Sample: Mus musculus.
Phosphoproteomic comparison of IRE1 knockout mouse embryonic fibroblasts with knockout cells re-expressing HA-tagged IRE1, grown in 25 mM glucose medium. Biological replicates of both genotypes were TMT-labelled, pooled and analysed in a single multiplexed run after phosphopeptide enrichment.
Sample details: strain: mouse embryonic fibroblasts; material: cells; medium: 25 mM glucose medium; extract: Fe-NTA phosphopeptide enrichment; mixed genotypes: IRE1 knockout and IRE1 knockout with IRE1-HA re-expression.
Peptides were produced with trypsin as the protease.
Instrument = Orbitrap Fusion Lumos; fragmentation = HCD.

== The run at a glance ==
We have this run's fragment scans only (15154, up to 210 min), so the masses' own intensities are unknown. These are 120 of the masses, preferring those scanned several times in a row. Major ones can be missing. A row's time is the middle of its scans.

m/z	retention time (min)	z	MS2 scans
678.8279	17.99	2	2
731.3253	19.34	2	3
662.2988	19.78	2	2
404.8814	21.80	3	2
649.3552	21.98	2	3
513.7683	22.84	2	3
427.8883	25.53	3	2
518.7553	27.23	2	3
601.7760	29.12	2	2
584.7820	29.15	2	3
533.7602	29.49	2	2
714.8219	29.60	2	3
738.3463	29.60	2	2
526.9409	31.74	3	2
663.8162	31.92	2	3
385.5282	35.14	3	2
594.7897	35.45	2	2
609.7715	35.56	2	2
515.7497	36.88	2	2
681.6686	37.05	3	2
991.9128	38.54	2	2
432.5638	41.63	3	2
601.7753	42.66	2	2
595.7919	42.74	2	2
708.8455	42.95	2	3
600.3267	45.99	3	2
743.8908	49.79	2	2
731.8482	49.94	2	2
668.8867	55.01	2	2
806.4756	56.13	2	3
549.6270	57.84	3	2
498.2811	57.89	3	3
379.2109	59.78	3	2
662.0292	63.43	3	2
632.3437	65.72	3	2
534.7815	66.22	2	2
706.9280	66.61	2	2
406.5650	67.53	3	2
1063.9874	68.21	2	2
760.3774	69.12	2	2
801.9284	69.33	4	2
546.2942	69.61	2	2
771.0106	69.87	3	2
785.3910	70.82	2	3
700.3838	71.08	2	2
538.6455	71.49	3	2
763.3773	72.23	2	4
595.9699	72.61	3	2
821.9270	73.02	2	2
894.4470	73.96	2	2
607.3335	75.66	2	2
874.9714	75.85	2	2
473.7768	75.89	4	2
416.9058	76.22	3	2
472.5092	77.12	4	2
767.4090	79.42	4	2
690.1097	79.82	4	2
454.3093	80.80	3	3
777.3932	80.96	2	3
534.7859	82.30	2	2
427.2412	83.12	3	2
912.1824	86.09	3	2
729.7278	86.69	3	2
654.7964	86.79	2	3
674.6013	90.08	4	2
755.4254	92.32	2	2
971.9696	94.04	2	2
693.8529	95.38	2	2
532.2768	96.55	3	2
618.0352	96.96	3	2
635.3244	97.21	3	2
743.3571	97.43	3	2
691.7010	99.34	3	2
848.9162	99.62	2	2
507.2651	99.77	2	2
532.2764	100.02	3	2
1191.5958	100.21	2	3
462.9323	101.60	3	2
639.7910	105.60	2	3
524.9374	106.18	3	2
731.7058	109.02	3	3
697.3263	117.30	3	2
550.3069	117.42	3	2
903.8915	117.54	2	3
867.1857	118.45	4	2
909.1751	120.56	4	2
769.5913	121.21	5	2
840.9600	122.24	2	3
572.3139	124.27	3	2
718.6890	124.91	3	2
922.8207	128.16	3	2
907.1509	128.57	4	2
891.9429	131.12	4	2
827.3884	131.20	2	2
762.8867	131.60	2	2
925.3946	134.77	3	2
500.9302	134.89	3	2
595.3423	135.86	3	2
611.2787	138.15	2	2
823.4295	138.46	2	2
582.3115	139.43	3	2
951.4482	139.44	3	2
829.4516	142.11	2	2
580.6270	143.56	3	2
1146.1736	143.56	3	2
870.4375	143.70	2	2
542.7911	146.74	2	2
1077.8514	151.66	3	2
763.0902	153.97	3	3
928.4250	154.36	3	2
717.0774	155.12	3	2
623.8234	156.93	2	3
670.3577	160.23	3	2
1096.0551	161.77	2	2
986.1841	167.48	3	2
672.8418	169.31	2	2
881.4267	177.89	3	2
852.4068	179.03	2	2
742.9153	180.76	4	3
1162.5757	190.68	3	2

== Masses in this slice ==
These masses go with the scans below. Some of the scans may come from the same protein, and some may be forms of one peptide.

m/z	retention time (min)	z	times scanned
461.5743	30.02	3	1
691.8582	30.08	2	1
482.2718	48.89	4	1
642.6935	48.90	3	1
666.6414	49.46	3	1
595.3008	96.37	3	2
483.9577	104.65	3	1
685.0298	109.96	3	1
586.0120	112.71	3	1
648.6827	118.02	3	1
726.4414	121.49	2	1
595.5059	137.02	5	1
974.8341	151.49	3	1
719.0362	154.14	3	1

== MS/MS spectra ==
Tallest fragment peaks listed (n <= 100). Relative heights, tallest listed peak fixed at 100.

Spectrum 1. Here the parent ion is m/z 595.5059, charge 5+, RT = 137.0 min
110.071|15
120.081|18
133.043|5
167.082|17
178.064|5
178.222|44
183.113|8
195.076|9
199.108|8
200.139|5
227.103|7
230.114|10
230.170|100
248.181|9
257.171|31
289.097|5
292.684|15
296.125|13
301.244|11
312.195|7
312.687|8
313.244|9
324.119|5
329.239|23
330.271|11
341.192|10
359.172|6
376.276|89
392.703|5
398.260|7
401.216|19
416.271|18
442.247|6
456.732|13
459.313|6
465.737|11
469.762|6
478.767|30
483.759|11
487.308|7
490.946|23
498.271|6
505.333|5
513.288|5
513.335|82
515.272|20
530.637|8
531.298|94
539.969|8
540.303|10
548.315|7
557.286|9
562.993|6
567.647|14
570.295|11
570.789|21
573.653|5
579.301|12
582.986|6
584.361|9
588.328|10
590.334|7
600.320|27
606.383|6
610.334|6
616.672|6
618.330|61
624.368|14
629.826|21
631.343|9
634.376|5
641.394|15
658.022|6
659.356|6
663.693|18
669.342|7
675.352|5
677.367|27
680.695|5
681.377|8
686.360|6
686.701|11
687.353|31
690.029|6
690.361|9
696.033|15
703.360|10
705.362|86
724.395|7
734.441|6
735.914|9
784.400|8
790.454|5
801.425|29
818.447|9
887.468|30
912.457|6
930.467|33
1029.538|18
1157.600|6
Plausible peptides:
1) [TMT6plex]-VSDSSLS[Phospho]PEK[TMT6plex]FTQVEC[Carbamidomethyl]QHK[TMT6plex]	0.99
Protein: Telomere-associated protein RIF1 (Rif1, Q6PR54)
Peak labels:
* 110.07 = Imm-H
* 120.08 = Imm-F
* 133.04 = Imm-C(cam)
* 199.11 = int(PE-CO)
* 227.10 = int(PE)
* 230.11 = int(TQ)
* 230.17 = tag ion
* 257.17 = y2²⁺
* 289.10 = int(C[Carbamidomethyl]Q)
* 301.24 = a1
* 312.69 = y3-NH3²⁺
* 329.24 = b1
* 376.28 = y1
* 392.70 = y4-NH3²⁺
* 398.26 = b2-H2O
* 401.22 = y4²⁺
* 416.27 = b2
* 456.73 = y5-H2O²⁺
* 459.31 = int(EK[TMT6plex]-CO)
* 465.74 = y5²⁺
* 487.31 = int(EK[TMT6plex])
* 505.33 = int(K[TMT6plex]F)
* 513.29 = b3-H2O
* 513.34 = y2
* 515.27 = y6²⁺
* 531.30 = b3
* 570.30 = y7-H2O²⁺
* 570.79 = y7-NH3²⁺
* 579.30 = y7²⁺
* 584.36 = int(PEK[TMT6plex])
* 588.33 = y10³⁺
* 590.33 = a4
* 600.32 = b4-H2O
* 606.38 = int(K[TMT6plex]FT)
* 618.33 = b4
* 624.37 = y3-NH3
* 629.83 = y8²⁺
* 631.34 = y11³⁺
* 634.38 = int(EK[TMT6plex]F)
* 641.39 = y3
* 663.69 = y12³⁺
* 677.37 = a5
* 687.35 = b5-H2O
* 703.36 = y9²⁺
* 705.36 = b5
* 734.44 = int(K[TMT6plex]FTQ)
* 735.91 = b10-H3PO4²⁺
* 784.40 = y4-NH3
* 790.45 = a6
* 801.43 = y4
* 818.45 = b6
* 887.47 = b7-H3PO4
* 912.46 = y5-H2O
* 930.47 = y5
* 1029.54 = y6
* 1157.60 = y7

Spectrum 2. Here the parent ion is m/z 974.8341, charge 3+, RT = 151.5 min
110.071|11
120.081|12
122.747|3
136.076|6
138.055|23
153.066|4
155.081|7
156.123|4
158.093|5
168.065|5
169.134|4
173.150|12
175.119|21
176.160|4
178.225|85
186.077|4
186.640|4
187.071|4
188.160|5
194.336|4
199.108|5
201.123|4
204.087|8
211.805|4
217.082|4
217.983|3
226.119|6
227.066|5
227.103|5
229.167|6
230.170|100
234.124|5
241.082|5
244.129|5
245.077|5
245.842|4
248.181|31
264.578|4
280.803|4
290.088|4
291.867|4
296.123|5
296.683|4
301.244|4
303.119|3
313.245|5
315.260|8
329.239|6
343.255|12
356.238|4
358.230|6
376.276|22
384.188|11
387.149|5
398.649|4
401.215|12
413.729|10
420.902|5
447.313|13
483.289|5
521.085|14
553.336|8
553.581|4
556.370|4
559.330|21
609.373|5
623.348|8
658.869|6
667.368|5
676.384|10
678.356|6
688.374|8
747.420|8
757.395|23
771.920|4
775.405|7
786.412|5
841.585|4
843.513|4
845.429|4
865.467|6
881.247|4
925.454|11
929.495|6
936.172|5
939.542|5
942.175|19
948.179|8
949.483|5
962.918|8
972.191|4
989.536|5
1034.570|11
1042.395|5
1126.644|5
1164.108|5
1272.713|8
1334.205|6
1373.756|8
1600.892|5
Plausible peptides:
1) [TMT6plex]-LTDES[Phospho]PIQENLTEK[TMT6plex]GNTLPER	0.99
Protein: Telomere-associated protein RIF1 (Rif1, Q6PR54)
Peak labels:
* 158.09 = y1-NH3
* 175.12 = y1
* 230.17 = tag ion
* 315.26 = a1
* 343.26 = b1
* 384.19 = y3-NH3
* 401.22 = y3
* 559.33 = b3
* 688.37 = b4
* 757.40 = b5-H3PO4
* 786.41 = y7
* 865.47 = y13²⁺
* 929.50 = y14²⁺
* 942.18 = prec-H3PO4³⁺
* 1034.57 = y16²⁺
* 1126.64 = y8-NH3
* 1272.71 = y9
* 1373.76 = y10
* 1600.89 = y12

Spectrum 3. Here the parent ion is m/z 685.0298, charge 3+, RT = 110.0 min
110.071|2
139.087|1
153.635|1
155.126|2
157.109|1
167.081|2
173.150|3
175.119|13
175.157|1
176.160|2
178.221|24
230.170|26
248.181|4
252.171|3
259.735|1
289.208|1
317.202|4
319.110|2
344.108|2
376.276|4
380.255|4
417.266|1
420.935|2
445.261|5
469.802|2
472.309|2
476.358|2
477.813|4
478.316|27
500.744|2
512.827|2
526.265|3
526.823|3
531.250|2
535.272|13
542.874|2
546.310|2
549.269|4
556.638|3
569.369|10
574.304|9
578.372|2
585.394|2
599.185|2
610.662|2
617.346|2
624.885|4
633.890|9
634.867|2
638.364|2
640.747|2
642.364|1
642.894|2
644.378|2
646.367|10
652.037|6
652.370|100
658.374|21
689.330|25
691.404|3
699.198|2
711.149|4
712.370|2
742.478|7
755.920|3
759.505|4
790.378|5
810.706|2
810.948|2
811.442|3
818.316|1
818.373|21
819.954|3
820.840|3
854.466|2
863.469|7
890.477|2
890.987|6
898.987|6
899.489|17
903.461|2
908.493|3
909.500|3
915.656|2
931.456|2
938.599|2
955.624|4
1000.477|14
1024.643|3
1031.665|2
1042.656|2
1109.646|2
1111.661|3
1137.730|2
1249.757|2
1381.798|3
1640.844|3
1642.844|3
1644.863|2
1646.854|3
Plausible peptides:
1) [TMT6plex]-SQEDEIS[Phospho]PVNK[TMT6plex]IR	0.99
Protein: Telomere-associated protein RIF1 (Rif1, Q6PR54)
Peak labels:
* 157.11 = y1-H2O
* 175.12 = y1
* 230.17 = tag ion
* 289.21 = a1
* 317.20 = b1
* 380.26 = y4²⁺
* 417.27 = a2
* 445.26 = b2
* 469.80 = y6-NH3²⁺
* 472.31 = int(NK[TMT6plex])
* 478.32 = y6²⁺
* 512.83 = y7-H3PO4²⁺
* 546.31 = a3
* 569.37 = y8-H3PO4²⁺
* 574.30 = b3
* 585.39 = int(NK[TMT6plex]I)
* 633.89 = y9-H3PO4²⁺
* 652.37 = prec-H3PO4³⁺
* 689.33 = b4
* 691.40 = y10-H3PO4²⁺
* 742.48 = y4-NH3
* 755.92 = y11-H3PO4²⁺
* 759.51 = y4
* 790.38 = a5
* 818.37 = b5
* 819.95 = y12-H3PO4²⁺
* 890.99 = b12-H3PO4²⁺
* 903.46 = a6
* 931.46 = b6
* 938.60 = y6-NH3
* 955.62 = y6
* 1000.48 = b7-H3PO4
* 1024.64 = y7-H3PO4
* 1137.73 = y8-H3PO4
* 1381.80 = y10-H3PO4

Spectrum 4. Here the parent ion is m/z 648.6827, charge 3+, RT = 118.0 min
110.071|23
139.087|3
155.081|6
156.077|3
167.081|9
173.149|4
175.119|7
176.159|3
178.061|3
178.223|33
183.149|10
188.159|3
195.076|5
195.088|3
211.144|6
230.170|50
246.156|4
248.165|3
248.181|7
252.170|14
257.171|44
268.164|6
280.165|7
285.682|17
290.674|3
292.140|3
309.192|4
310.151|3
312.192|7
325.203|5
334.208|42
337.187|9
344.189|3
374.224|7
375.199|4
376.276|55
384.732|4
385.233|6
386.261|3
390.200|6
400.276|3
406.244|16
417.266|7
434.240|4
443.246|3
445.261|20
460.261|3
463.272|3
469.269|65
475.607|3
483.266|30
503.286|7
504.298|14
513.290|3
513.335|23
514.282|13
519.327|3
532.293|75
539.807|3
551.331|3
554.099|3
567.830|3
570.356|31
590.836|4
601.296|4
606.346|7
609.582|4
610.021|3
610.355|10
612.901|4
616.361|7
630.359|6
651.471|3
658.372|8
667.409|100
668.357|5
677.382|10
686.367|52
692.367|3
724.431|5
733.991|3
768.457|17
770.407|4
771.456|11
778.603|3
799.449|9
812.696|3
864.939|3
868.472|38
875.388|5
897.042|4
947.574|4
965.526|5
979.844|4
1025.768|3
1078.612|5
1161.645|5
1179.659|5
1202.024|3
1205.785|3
Plausible peptides:
1) [TMT6plex]-GSASPGLS[Phospho]PLTPGHK[TMT6plex]	0.99
Protein: Telomere-associated protein RIF1 (Rif1, Q6PR54)
Peak labels:
* 110.07 = Imm-H
* 155.08 = int(PG)
* 183.15 = int(PL-CO)
* 195.09 = int(GH)
* 211.14 = int(PL)
* 230.17 = tag ion
* 257.17 = y2²⁺
* 268.16 = int(PGL)
* 285.68 = y3²⁺
* 292.14 = int(PGH)
* 312.19 = int(PLT)
* 334.21 = y4²⁺
* 374.22 = b2
* 376.28 = y1
* 384.73 = y5²⁺
* 417.27 = a3
* 445.26 = b3
* 504.30 = a4
* 513.34 = y2
* 514.28 = b4-H2O
* 532.29 = b4
* 570.36 = y3
* 658.37 = a6
* 667.41 = y4
* 668.36 = b6-H2O
* 686.37 = b6
* 768.46 = y5
* 771.46 = a7
* 799.45 = b7
* 868.47 = b8-H3PO4
* 965.53 = b9-H3PO4
* 1078.61 = b10-H3PO4
* 1179.66 = b11-H3PO4

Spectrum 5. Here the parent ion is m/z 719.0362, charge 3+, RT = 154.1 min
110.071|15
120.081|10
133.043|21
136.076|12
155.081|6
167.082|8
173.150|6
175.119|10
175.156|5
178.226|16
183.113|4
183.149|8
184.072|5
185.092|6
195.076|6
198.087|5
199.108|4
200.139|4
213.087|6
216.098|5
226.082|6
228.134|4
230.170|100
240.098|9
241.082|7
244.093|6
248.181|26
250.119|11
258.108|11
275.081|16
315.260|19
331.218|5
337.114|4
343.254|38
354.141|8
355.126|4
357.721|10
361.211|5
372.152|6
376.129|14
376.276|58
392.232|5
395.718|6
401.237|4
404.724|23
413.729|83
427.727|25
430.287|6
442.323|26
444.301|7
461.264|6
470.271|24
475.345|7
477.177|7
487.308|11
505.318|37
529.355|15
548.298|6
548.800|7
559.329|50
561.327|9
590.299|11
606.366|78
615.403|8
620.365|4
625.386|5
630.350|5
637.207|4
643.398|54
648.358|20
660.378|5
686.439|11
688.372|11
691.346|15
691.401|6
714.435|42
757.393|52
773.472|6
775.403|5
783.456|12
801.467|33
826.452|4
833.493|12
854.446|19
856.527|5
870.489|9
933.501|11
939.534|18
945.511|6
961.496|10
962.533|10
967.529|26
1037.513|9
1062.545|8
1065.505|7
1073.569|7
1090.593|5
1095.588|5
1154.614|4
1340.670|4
Relative to scan 2, the neutral mass is about 767.39 Da lighter. Shared peaks include scan 2's b1, b3 and b4. Shifted by that mass: scan 2's y9 to 505.32 (y2 here), y10 to 606.37 (y3 here), y12 to 833.49 (y5 here).
Plausible peptides:
1) [TMT6plex]-LTDES[Phospho]PIQENLTEK[TMT6plex]	0.99
Protein: Telomere-associated protein RIF1 (Rif1, Q6PR54)
Peak labels:
* 230.17 = tag ion
* 315.26 = a1
* 343.25 = b1
* 354.14 = int(QEN-H2O)
* 372.15 = int(QEN)
* 376.28 = y1
* 444.30 = b2
* 487.31 = y2-H2O
* 505.32 = y2
* 559.33 = b3
* 606.37 = y3
* 660.38 = a4
* 688.37 = b4
* 757.39 = b5-H3PO4
* 833.49 = y5
* 854.45 = b6-H3PO4
* 945.51 = y6-NH3
* 962.53 = y6
* 967.53 = b7-H3PO4
* 1037.51 = a7
* 1065.51 = b7
* 1073.57 = y7-NH3
* 1090.59 = y7
* 1095.59 = b8-H3PO4

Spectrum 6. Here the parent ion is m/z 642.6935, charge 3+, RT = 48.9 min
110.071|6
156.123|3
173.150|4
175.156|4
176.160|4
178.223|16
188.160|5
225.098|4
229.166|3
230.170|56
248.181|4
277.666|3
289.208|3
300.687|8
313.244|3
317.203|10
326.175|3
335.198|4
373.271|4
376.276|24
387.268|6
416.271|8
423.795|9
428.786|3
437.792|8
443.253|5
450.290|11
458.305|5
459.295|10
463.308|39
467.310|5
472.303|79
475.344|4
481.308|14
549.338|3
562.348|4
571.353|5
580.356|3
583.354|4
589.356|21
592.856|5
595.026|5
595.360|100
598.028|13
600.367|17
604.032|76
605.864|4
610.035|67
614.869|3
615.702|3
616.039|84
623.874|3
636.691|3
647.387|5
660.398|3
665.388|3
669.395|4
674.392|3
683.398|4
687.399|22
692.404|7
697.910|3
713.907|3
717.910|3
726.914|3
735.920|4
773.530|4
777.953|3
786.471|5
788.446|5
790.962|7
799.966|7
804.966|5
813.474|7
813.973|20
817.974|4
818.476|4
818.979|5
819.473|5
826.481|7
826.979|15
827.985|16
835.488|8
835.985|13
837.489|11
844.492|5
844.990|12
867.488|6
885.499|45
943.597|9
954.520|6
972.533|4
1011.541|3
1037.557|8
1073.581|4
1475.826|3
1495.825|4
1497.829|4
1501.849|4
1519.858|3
Plausible peptides:
1) [TMT6plex]-SVK[TMT6plex]TS[Phospho]PTSHSK[TMT6plex]	0.85
2) [TMT6plex]-SVK[TMT6plex]T[Phospho]SPTSHSK[TMT6plex]	0.15
Protein: Telomere-associated protein RIF1 (Rif1, Q6PR54)
Peak labels, taking the likeliest candidate:
* 110.07 = Imm-H
* 230.17 = tag ion
* 289.21 = a1
* 300.69 = y3²⁺
* 317.20 = b1
* 335.20 = y4-H2O²⁺
* 376.28 = y1
* 387.27 = b3²⁺
* 416.27 = b2
* 428.79 = b4-H2O²⁺
* 437.79 = b4²⁺
* 443.25 = y6²⁺
* 463.31 = y2
* 472.30 = b5-H3PO4²⁺
* 571.35 = b7-H3PO4²⁺
* 600.37 = y3
* 610.04 = prec-H3PO4³⁺
* 614.87 = b8-H3PO4²⁺
* 636.69 = prec-H2O³⁺
* 683.40 = b9-H3PO4²⁺
* 687.40 = y4
* 726.91 = b10-H3PO4²⁺
* 773.53 = b3
* 788.45 = y5
* 867.49 = y6-H2O
* 885.50 = y6
* 943.60 = b5-H3PO4
* 954.52 = y7-H3PO4

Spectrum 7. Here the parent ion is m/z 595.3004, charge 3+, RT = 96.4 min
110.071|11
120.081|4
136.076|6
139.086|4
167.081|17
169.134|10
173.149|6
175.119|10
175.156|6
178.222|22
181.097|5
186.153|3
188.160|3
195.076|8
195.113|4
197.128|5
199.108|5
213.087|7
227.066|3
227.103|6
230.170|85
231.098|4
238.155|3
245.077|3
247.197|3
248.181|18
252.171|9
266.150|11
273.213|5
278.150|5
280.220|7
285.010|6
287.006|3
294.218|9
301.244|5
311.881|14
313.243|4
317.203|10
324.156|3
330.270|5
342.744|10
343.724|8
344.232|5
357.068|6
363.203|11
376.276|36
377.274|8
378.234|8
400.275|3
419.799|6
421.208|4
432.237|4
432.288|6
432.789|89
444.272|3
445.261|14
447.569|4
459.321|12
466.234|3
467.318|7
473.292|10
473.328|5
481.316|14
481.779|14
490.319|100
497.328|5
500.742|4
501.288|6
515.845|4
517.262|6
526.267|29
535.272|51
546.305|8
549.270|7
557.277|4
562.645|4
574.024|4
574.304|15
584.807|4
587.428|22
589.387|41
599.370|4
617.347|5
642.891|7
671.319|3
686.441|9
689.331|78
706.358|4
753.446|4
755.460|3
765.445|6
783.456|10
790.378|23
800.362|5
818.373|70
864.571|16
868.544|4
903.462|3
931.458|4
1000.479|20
Against scan 3, the neutral mass is about 269.19 Da lighter. The peaks in common include that scan's b1, b2, b3, b4, b5 and b6. Shifted by that mass, divided by the ion's charge: scan 3's y4 to 490.32 (y2 here), y6 to 686.44 (y4 here), y6²⁺ to 343.72 (y4²⁺ here).
Plausible peptides:
1) [TMT6plex]-SQEDEIS[Phospho]PVNK[TMT6plex]	0.99
Protein: Telomere-associated protein RIF1 (Rif1, Q6PR54)
Peak labels:
* 230.17 = tag ion
* 317.20 = b1
* 343.72 = y4²⁺
* 376.28 = y1
* 378.23 = y5-H3PO4²⁺
* 445.26 = b2
* 473.29 = y2-NH3
* 490.32 = y2
* 546.31 = a3
* 557.28 = b3-NH3
* 562.65 = prec-H3PO4³⁺
* 574.30 = b3
* 589.39 = y3
* 671.32 = b4-H2O
* 686.44 = y4
* 689.33 = b4
* 755.46 = y5-H3PO4
* 790.38 = a5
* 800.36 = b5-H2O
* 818.37 = b5
* 868.54 = y6-H3PO4
* 903.46 = a6
* 931.46 = b6
* 1000.48 = b7-H3PO4

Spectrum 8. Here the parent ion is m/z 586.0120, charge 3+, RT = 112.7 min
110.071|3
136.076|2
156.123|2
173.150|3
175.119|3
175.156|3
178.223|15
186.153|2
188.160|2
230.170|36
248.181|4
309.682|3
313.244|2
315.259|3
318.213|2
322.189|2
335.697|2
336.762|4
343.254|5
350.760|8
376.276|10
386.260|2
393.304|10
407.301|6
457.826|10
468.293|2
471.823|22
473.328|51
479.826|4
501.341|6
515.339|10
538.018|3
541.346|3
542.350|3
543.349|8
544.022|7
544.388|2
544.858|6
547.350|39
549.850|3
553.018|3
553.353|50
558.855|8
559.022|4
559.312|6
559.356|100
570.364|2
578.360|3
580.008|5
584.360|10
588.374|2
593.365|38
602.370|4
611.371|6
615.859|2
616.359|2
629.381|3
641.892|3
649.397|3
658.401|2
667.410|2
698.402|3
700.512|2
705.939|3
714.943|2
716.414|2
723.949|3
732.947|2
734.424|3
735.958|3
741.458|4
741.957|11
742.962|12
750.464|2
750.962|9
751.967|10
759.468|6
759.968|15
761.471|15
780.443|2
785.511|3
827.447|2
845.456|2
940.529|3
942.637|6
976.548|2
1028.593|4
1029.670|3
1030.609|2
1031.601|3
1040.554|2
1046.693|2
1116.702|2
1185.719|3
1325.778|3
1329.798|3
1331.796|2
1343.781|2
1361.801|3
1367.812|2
Plausible peptides:
1) [TMT6plex]-LK[TMT6plex]LESSS[Phospho]PK[TMT6plex]	0.98
Protein: Telomere-associated protein RIF1 (Rif1, Q6PR54)
Peak labels:
* 230.17 = tag ion
* 315.26 = a1
* 343.25 = b1
* 350.76 = b2²⁺
* 376.28 = y1
* 407.30 = b3²⁺
* 471.82 = b4²⁺
* 473.33 = y2
* 515.34 = b5²⁺
* 542.35 = y3-H3PO4
* 549.85 = b6-H2O²⁺
* 553.35 = prec-H3PO4³⁺
* 558.86 = b6²⁺
* 580.01 = prec-H2O³⁺
* 593.37 = b7-H3PO4²⁺
* 629.38 = y4-H3PO4
* 641.89 = b8-H3PO4²⁺
* 658.40 = y8-H3PO4²⁺
* 700.51 = b2
* 716.41 = y5-H3PO4
* 845.46 = y6-H3PO4
* 942.64 = b4
* 1029.67 = b5
* 1116.70 = b6
* 1185.72 = b7-H3PO4

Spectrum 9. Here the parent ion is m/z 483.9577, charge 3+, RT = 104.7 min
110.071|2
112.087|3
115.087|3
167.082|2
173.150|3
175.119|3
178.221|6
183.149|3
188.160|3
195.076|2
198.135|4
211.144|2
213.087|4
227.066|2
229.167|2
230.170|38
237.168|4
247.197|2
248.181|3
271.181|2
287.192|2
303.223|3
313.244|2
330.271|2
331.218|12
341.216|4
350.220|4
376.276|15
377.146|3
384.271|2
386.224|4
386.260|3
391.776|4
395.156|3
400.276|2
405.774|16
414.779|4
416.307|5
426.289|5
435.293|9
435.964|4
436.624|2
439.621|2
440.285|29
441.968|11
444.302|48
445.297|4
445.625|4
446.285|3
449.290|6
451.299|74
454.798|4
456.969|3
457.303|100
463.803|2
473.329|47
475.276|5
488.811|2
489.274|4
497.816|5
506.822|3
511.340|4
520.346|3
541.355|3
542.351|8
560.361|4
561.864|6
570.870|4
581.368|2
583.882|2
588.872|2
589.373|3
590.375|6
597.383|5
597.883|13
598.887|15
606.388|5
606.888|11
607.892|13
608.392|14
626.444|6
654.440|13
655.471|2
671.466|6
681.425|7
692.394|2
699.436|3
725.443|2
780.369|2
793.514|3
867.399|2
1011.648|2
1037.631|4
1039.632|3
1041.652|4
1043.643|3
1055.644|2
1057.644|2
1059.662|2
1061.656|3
Plausible peptides:
1) [TMT6plex]-TLPIRS[Phospho]PK[TMT6plex]	0.99
Protein: Telomere-associated protein RIF1 (Rif1, Q6PR54)
Peak labels:
* 112.09 = Imm-R-NH3
* 230.17 = tag ion
* 237.17 = y2²⁺
* 303.22 = a1
* 331.22 = b1
* 376.28 = y1
* 405.77 = b5²⁺
* 416.31 = a2
* 426.29 = b2-H2O
* 440.29 = b6-H3PO4²⁺
* 444.30 = b2
* 451.30 = prec-H3PO4³⁺
* 454.80 = y6-H3PO4²⁺
* 473.33 = y2
* 488.81 = b7-H3PO4²⁺
* 489.27 = b6²⁺
* 511.34 = y7-H3PO4²⁺
* 541.36 = b3
* 542.35 = y3-H3PO4
* 626.44 = a4
* 654.44 = b4
* 793.51 = b5-NH3

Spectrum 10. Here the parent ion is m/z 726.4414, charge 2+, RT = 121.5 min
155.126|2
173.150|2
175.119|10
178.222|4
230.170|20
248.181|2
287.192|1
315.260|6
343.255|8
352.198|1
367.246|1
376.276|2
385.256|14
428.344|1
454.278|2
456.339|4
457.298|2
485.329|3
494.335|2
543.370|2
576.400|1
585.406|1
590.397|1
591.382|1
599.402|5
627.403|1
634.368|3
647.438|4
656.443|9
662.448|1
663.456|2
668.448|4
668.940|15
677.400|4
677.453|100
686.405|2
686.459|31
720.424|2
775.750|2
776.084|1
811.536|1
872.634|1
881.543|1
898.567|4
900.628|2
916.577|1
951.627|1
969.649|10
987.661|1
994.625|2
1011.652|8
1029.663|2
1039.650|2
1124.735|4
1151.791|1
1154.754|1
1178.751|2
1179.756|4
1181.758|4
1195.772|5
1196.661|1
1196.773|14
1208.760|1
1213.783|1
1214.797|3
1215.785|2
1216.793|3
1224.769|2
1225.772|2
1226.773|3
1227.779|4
Plausible peptides:
1) [TMT6plex]-IISK[TMT6plex]S[Phospho]PLR	0.99
Protein: Telomere-associated protein RIF1 (Rif1, Q6PR54)
Peak labels:
* 175.12 = y1
* 230.17 = tag ion
* 315.26 = a1
* 343.26 = b1
* 367.25 = y3-H2O
* 385.26 = y3
* 428.34 = a2
* 454.28 = y4-H3PO4
* 456.34 = b2
* 485.33 = b5-H3PO4²⁺
* 543.37 = b3
* 590.40 = b7-H3PO4²⁺
* 677.45 = prec-H3PO4²⁺
* 811.54 = y5-H3PO4
* 872.63 = a4
* 898.57 = y6-H3PO4
* 900.63 = b4
* 969.65 = b5-H3PO4
* 1011.65 = y7-H3PO4

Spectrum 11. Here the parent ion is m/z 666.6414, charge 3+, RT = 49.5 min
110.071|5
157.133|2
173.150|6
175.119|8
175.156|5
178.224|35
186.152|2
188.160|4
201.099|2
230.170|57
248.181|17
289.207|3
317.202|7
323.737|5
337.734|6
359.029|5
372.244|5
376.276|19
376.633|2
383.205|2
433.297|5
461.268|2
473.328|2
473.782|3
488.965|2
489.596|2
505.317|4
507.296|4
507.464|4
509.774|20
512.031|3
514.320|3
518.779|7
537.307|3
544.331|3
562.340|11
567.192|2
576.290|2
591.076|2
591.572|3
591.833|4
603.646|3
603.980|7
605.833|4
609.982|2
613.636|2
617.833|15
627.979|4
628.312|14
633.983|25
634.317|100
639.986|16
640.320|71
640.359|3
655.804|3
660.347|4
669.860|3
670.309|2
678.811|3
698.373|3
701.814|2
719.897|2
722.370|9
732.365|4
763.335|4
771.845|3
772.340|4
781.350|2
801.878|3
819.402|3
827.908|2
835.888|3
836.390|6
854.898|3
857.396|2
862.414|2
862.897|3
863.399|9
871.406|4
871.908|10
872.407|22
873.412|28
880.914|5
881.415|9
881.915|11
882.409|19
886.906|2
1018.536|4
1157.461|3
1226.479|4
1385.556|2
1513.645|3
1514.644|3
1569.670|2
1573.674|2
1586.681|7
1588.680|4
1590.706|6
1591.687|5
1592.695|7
Plausible peptides:
1) [TMT6plex]-SK[TMT6plex]S[Phospho]C[Carbamidomethyl]DC[Carbamidomethyl]C[Carbamidomethyl]GEK[TMT6plex]	0.99
Protein: Telomere-associated protein RIF1 (Rif1, Q6PR54)
Peak labels:
* 230.17 = tag ion
* 289.21 = a1
* 317.20 = b1
* 337.73 = b2²⁺
* 372.24 = b3-H3PO4²⁺
* 376.28 = y1
* 505.32 = y2
* 509.77 = b5-H3PO4²⁺
* 544.33 = y3-H2O
* 562.34 = y3
* 633.98 = prec-H3PO4³⁺
* 722.37 = y4
* 882.41 = y5
* 1018.54 = b5-H3PO4
* 1157.46 = y7
* 1226.48 = y8-H3PO4

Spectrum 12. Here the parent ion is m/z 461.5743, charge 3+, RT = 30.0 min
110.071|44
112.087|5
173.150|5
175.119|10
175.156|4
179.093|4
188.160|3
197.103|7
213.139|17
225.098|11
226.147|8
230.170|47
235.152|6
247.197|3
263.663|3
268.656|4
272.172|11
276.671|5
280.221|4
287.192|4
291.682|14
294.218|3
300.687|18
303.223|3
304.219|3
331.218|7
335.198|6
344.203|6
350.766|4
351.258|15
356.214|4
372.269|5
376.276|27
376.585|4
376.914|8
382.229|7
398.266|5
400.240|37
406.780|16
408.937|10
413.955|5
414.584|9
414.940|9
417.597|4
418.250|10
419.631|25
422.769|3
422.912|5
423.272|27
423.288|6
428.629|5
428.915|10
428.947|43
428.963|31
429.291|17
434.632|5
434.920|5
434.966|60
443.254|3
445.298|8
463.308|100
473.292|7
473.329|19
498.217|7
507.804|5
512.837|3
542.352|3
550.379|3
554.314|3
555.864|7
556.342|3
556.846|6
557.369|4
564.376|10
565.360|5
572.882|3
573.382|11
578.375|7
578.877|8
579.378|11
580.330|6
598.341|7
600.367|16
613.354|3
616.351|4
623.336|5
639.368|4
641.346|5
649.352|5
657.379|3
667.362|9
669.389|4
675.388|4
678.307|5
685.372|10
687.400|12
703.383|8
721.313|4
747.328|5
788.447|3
Compared with scan 6, this peptide measures about 543.36 Da lighter. Shared peaks include scan 6's y1, y2, y3, y3²⁺, y4, y5 and y6²⁺.
Plausible peptides:
1) [TMT6plex]-TS[Phospho]PTSHSK[TMT6plex]	0.98
Protein: Telomere-associated protein RIF1 (Rif1, Q6PR54)
Peak labels:
* 110.07 = Imm-H
* 230.17 = tag ion
* 291.68 = y3-H2O²⁺
* 300.69 = y3²⁺
* 303.22 = a1
* 331.22 = b1
* 335.20 = y4-H2O²⁺
* 344.20 = y4²⁺
* 376.28 = y1
* 400.24 = b2-H3PO4
* 428.92 = prec-H3PO4³⁺
* 443.25 = y6²⁺
* 445.30 = y2-H2O
* 463.31 = y2
* 498.22 = b2
* 598.34 = b4-H3PO4
* 600.37 = y3
* 669.39 = y4-H2O
* 678.31 = b4-H2O
* 685.37 = b5-H3PO4
* 687.40 = y4
* 788.45 = y5

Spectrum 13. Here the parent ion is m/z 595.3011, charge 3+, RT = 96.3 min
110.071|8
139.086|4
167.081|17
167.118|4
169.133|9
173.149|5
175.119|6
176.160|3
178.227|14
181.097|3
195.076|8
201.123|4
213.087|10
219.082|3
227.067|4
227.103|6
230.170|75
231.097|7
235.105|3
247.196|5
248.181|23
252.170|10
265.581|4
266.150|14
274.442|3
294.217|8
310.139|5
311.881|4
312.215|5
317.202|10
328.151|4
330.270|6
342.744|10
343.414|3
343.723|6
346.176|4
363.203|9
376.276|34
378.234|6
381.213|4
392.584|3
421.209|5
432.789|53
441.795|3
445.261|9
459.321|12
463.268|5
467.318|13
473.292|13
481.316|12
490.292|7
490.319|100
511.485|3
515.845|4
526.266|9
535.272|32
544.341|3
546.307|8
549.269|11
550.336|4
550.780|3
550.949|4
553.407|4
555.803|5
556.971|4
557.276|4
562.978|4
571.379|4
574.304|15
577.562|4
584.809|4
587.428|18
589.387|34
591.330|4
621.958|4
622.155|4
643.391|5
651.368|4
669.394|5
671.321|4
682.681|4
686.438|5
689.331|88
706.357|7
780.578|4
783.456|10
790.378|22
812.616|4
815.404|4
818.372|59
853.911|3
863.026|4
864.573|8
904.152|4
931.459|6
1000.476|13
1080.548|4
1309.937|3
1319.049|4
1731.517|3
The same precursor as scan 7 and at about the same time. The peaks in common include that scan's b4, b5, b6, y1, y2, y3, y4 and y4²⁺.
Plausible peptides:
1) [TMT6plex]-SQEDEIS[Phospho]PVNK[TMT6plex]	0.99
Protein: Telomere-associated protein RIF1 (Rif1, Q6PR54)
Peak labels:
* 230.17 = tag ion
* 317.20 = b1
* 343.72 = y4²⁺
* 376.28 = y1
* 378.23 = y5-H3PO4²⁺
* 445.26 = b2
* 473.29 = y2-NH3
* 490.32 = y2
* 546.31 = a3
* 557.28 = b3-NH3
* 571.38 = y3-H2O
* 574.30 = b3
* 589.39 = y3
* 671.32 = b4-H2O
* 686.44 = y4
* 689.33 = b4
* 790.38 = a5
* 818.37 = b5
* 931.46 = b6
* 1000.48 = b7-H3PO4

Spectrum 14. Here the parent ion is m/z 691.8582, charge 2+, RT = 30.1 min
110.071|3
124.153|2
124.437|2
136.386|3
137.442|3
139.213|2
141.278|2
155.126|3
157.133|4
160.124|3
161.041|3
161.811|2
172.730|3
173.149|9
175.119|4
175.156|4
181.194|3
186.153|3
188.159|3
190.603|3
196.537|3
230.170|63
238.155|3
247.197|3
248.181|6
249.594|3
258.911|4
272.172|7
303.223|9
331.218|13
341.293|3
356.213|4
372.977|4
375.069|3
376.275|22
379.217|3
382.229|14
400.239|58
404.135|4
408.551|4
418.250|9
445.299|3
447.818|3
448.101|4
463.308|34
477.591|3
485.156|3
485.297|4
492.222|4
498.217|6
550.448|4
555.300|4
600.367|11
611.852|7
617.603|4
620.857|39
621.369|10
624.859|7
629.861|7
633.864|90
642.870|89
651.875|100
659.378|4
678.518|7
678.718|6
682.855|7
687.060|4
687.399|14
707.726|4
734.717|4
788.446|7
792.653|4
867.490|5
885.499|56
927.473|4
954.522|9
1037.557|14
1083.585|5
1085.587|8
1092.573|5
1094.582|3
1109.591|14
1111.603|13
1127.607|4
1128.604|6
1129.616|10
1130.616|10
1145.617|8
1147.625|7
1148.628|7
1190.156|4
Same neutral mass as scan 12, at another charge and at about the same time. Recurring here: scan 12's b1, b2, y1, y2, y3, y4 and y5.
Plausible peptides:
1) [TMT6plex]-TS[Phospho]PTSHSK[TMT6plex]	0.99
Protein: Telomere-associated protein RIF1 (Rif1, Q6PR54)
Peak labels:
* 110.07 = Imm-H
* 230.17 = tag ion
* 303.22 = a1
* 331.22 = b1
* 376.28 = y1
* 400.24 = b2-H3PO4
* 445.30 = y2-H2O
* 463.31 = y2
* 498.22 = b2
* 600.37 = y3
* 642.87 = prec-H3PO4²⁺
* 682.86 = prec-H2O²⁺
* 687.40 = y4
* 788.45 = y5
* 867.49 = y6-H2O
* 885.50 = y6
* 954.52 = y7-H3PO4

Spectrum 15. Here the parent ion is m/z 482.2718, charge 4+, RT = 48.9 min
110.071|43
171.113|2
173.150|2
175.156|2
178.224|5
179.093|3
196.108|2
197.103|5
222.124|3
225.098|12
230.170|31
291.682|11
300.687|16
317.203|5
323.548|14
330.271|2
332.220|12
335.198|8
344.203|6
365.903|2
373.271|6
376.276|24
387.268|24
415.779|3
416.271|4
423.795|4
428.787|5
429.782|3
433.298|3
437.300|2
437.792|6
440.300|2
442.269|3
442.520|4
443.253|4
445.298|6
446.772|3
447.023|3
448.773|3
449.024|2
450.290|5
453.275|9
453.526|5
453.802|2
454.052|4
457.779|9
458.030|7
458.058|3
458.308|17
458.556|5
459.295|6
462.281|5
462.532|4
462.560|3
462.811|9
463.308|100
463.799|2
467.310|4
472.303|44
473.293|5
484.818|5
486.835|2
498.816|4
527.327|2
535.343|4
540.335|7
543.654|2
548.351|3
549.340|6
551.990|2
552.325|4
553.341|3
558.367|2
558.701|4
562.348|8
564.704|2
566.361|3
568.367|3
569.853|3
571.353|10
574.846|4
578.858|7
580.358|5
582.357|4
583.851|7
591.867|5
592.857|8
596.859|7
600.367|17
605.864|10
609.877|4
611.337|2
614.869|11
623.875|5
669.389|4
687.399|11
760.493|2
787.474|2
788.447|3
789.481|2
The same neutral mass as scan 6, at another charge and at about the same time. Recurring here: scan 6's b4²⁺, y1, y2, y3, y3²⁺, y4, y5 and y6²⁺.
Plausible peptides:
1) [TMT6plex]-SVK[TMT6plex]TS[Phospho]PTSHSK[TMT6plex]	0.85
2) [TMT6plex]-SVK[TMT6plex]T[Phospho]SPTSHSK[TMT6plex]	0.15
Protein: Telomere-associated protein RIF1 (Rif1, Q6PR54)
Peak labels, taking the likeliest candidate:
* 110.07 = Imm-H
* 197.10 = int(SH-CO)
* 225.10 = int(SH)
* 230.17 = tag ion
* 291.68 = y3-H2O²⁺
* 300.69 = y3²⁺
* 317.20 = b1
* 335.20 = y4-H2O²⁺
* 344.20 = y4²⁺
* 376.28 = y1
* 387.27 = b3²⁺
* 416.27 = b2
* 428.79 = b4-H2O²⁺
* 437.79 = b4²⁺
* 443.25 = y6²⁺
* 445.30 = y2-H2O
* 457.78 = prec-H3PO4⁴⁺
* 458.03 = prec-H3PO4⁴⁺ 13C
* 463.31 = y2
* 472.30 = b5-H3PO4²⁺
* 571.35 = b7-H3PO4²⁺
* 582.36 = y3-H2O
* 600.37 = y3
* 611.34 = b7-H2O²⁺
* 614.87 = b8-H3PO4²⁺
* 669.39 = y4-H2O
* 687.40 = y4
* 788.45 = y5

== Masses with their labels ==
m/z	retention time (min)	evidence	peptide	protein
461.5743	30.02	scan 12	[TMT6plex]-TS[Phospho]PTSHSK[TMT6plex]	Rif1
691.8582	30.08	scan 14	[TMT6plex]-TS[Phospho]PTSHSK[TMT6plex]	Rif1
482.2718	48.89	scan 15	[TMT6plex]-SVK[TMT6plex]TS[Phospho]PTSHSK[TMT6plex] (site uncertain)	Rif1
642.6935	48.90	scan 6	[TMT6plex]-SVK[TMT6plex]TS[Phospho]PTSHSK[TMT6plex] (site uncertain)	Rif1
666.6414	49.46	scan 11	[TMT6plex]-SK[TMT6plex]S[Phospho]C[Carbamidomethyl]DC[Carbamidomethyl]C[Carbamidomethyl]GEK[TMT6plex]	Rif1
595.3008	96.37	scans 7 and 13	[TMT6plex]-SQEDEIS[Phospho]PVNK[TMT6plex]	Rif1
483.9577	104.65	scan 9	[TMT6plex]-TLPIRS[Phospho]PK[TMT6plex]	Rif1
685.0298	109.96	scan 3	[TMT6plex]-SQEDEIS[Phospho]PVNK[TMT6plex]IR	Rif1
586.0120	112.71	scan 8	[TMT6plex]-LK[TMT6plex]LESSS[Phospho]PK[TMT6plex]	Rif1
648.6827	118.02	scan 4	[TMT6plex]-GSASPGLS[Phospho]PLTPGHK[TMT6plex]	Rif1
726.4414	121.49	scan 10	[TMT6plex]-IISK[TMT6plex]S[Phospho]PLR	Rif1
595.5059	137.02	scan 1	[TMT6plex]-VSDSSLS[Phospho]PEK[TMT6plex]FTQVEC[Carbamidomethyl]QHK[TMT6plex]	Rif1
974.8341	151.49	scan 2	[TMT6plex]-LTDES[Phospho]PIQENLTEK[TMT6plex]GNTLPER	Rif1
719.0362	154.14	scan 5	[TMT6plex]-LTDES[Phospho]PIQENLTEK[TMT6plex]	Rif1

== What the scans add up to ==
- Scans 1, 2, 3, 4, 5, 6, 7, 8, 9, 10, 11, 12, 13, 14 and 15: 12 peptides of Telomere-associated protein RIF1 (Rif1, Q6PR54). These scans cover residues 384-398, 1023-1031, 1435-1442, 1453-1473, 1677-1695, 1703-1712, 2138-2150, 2187-2197 and 2291-2298 of its 2419 residues.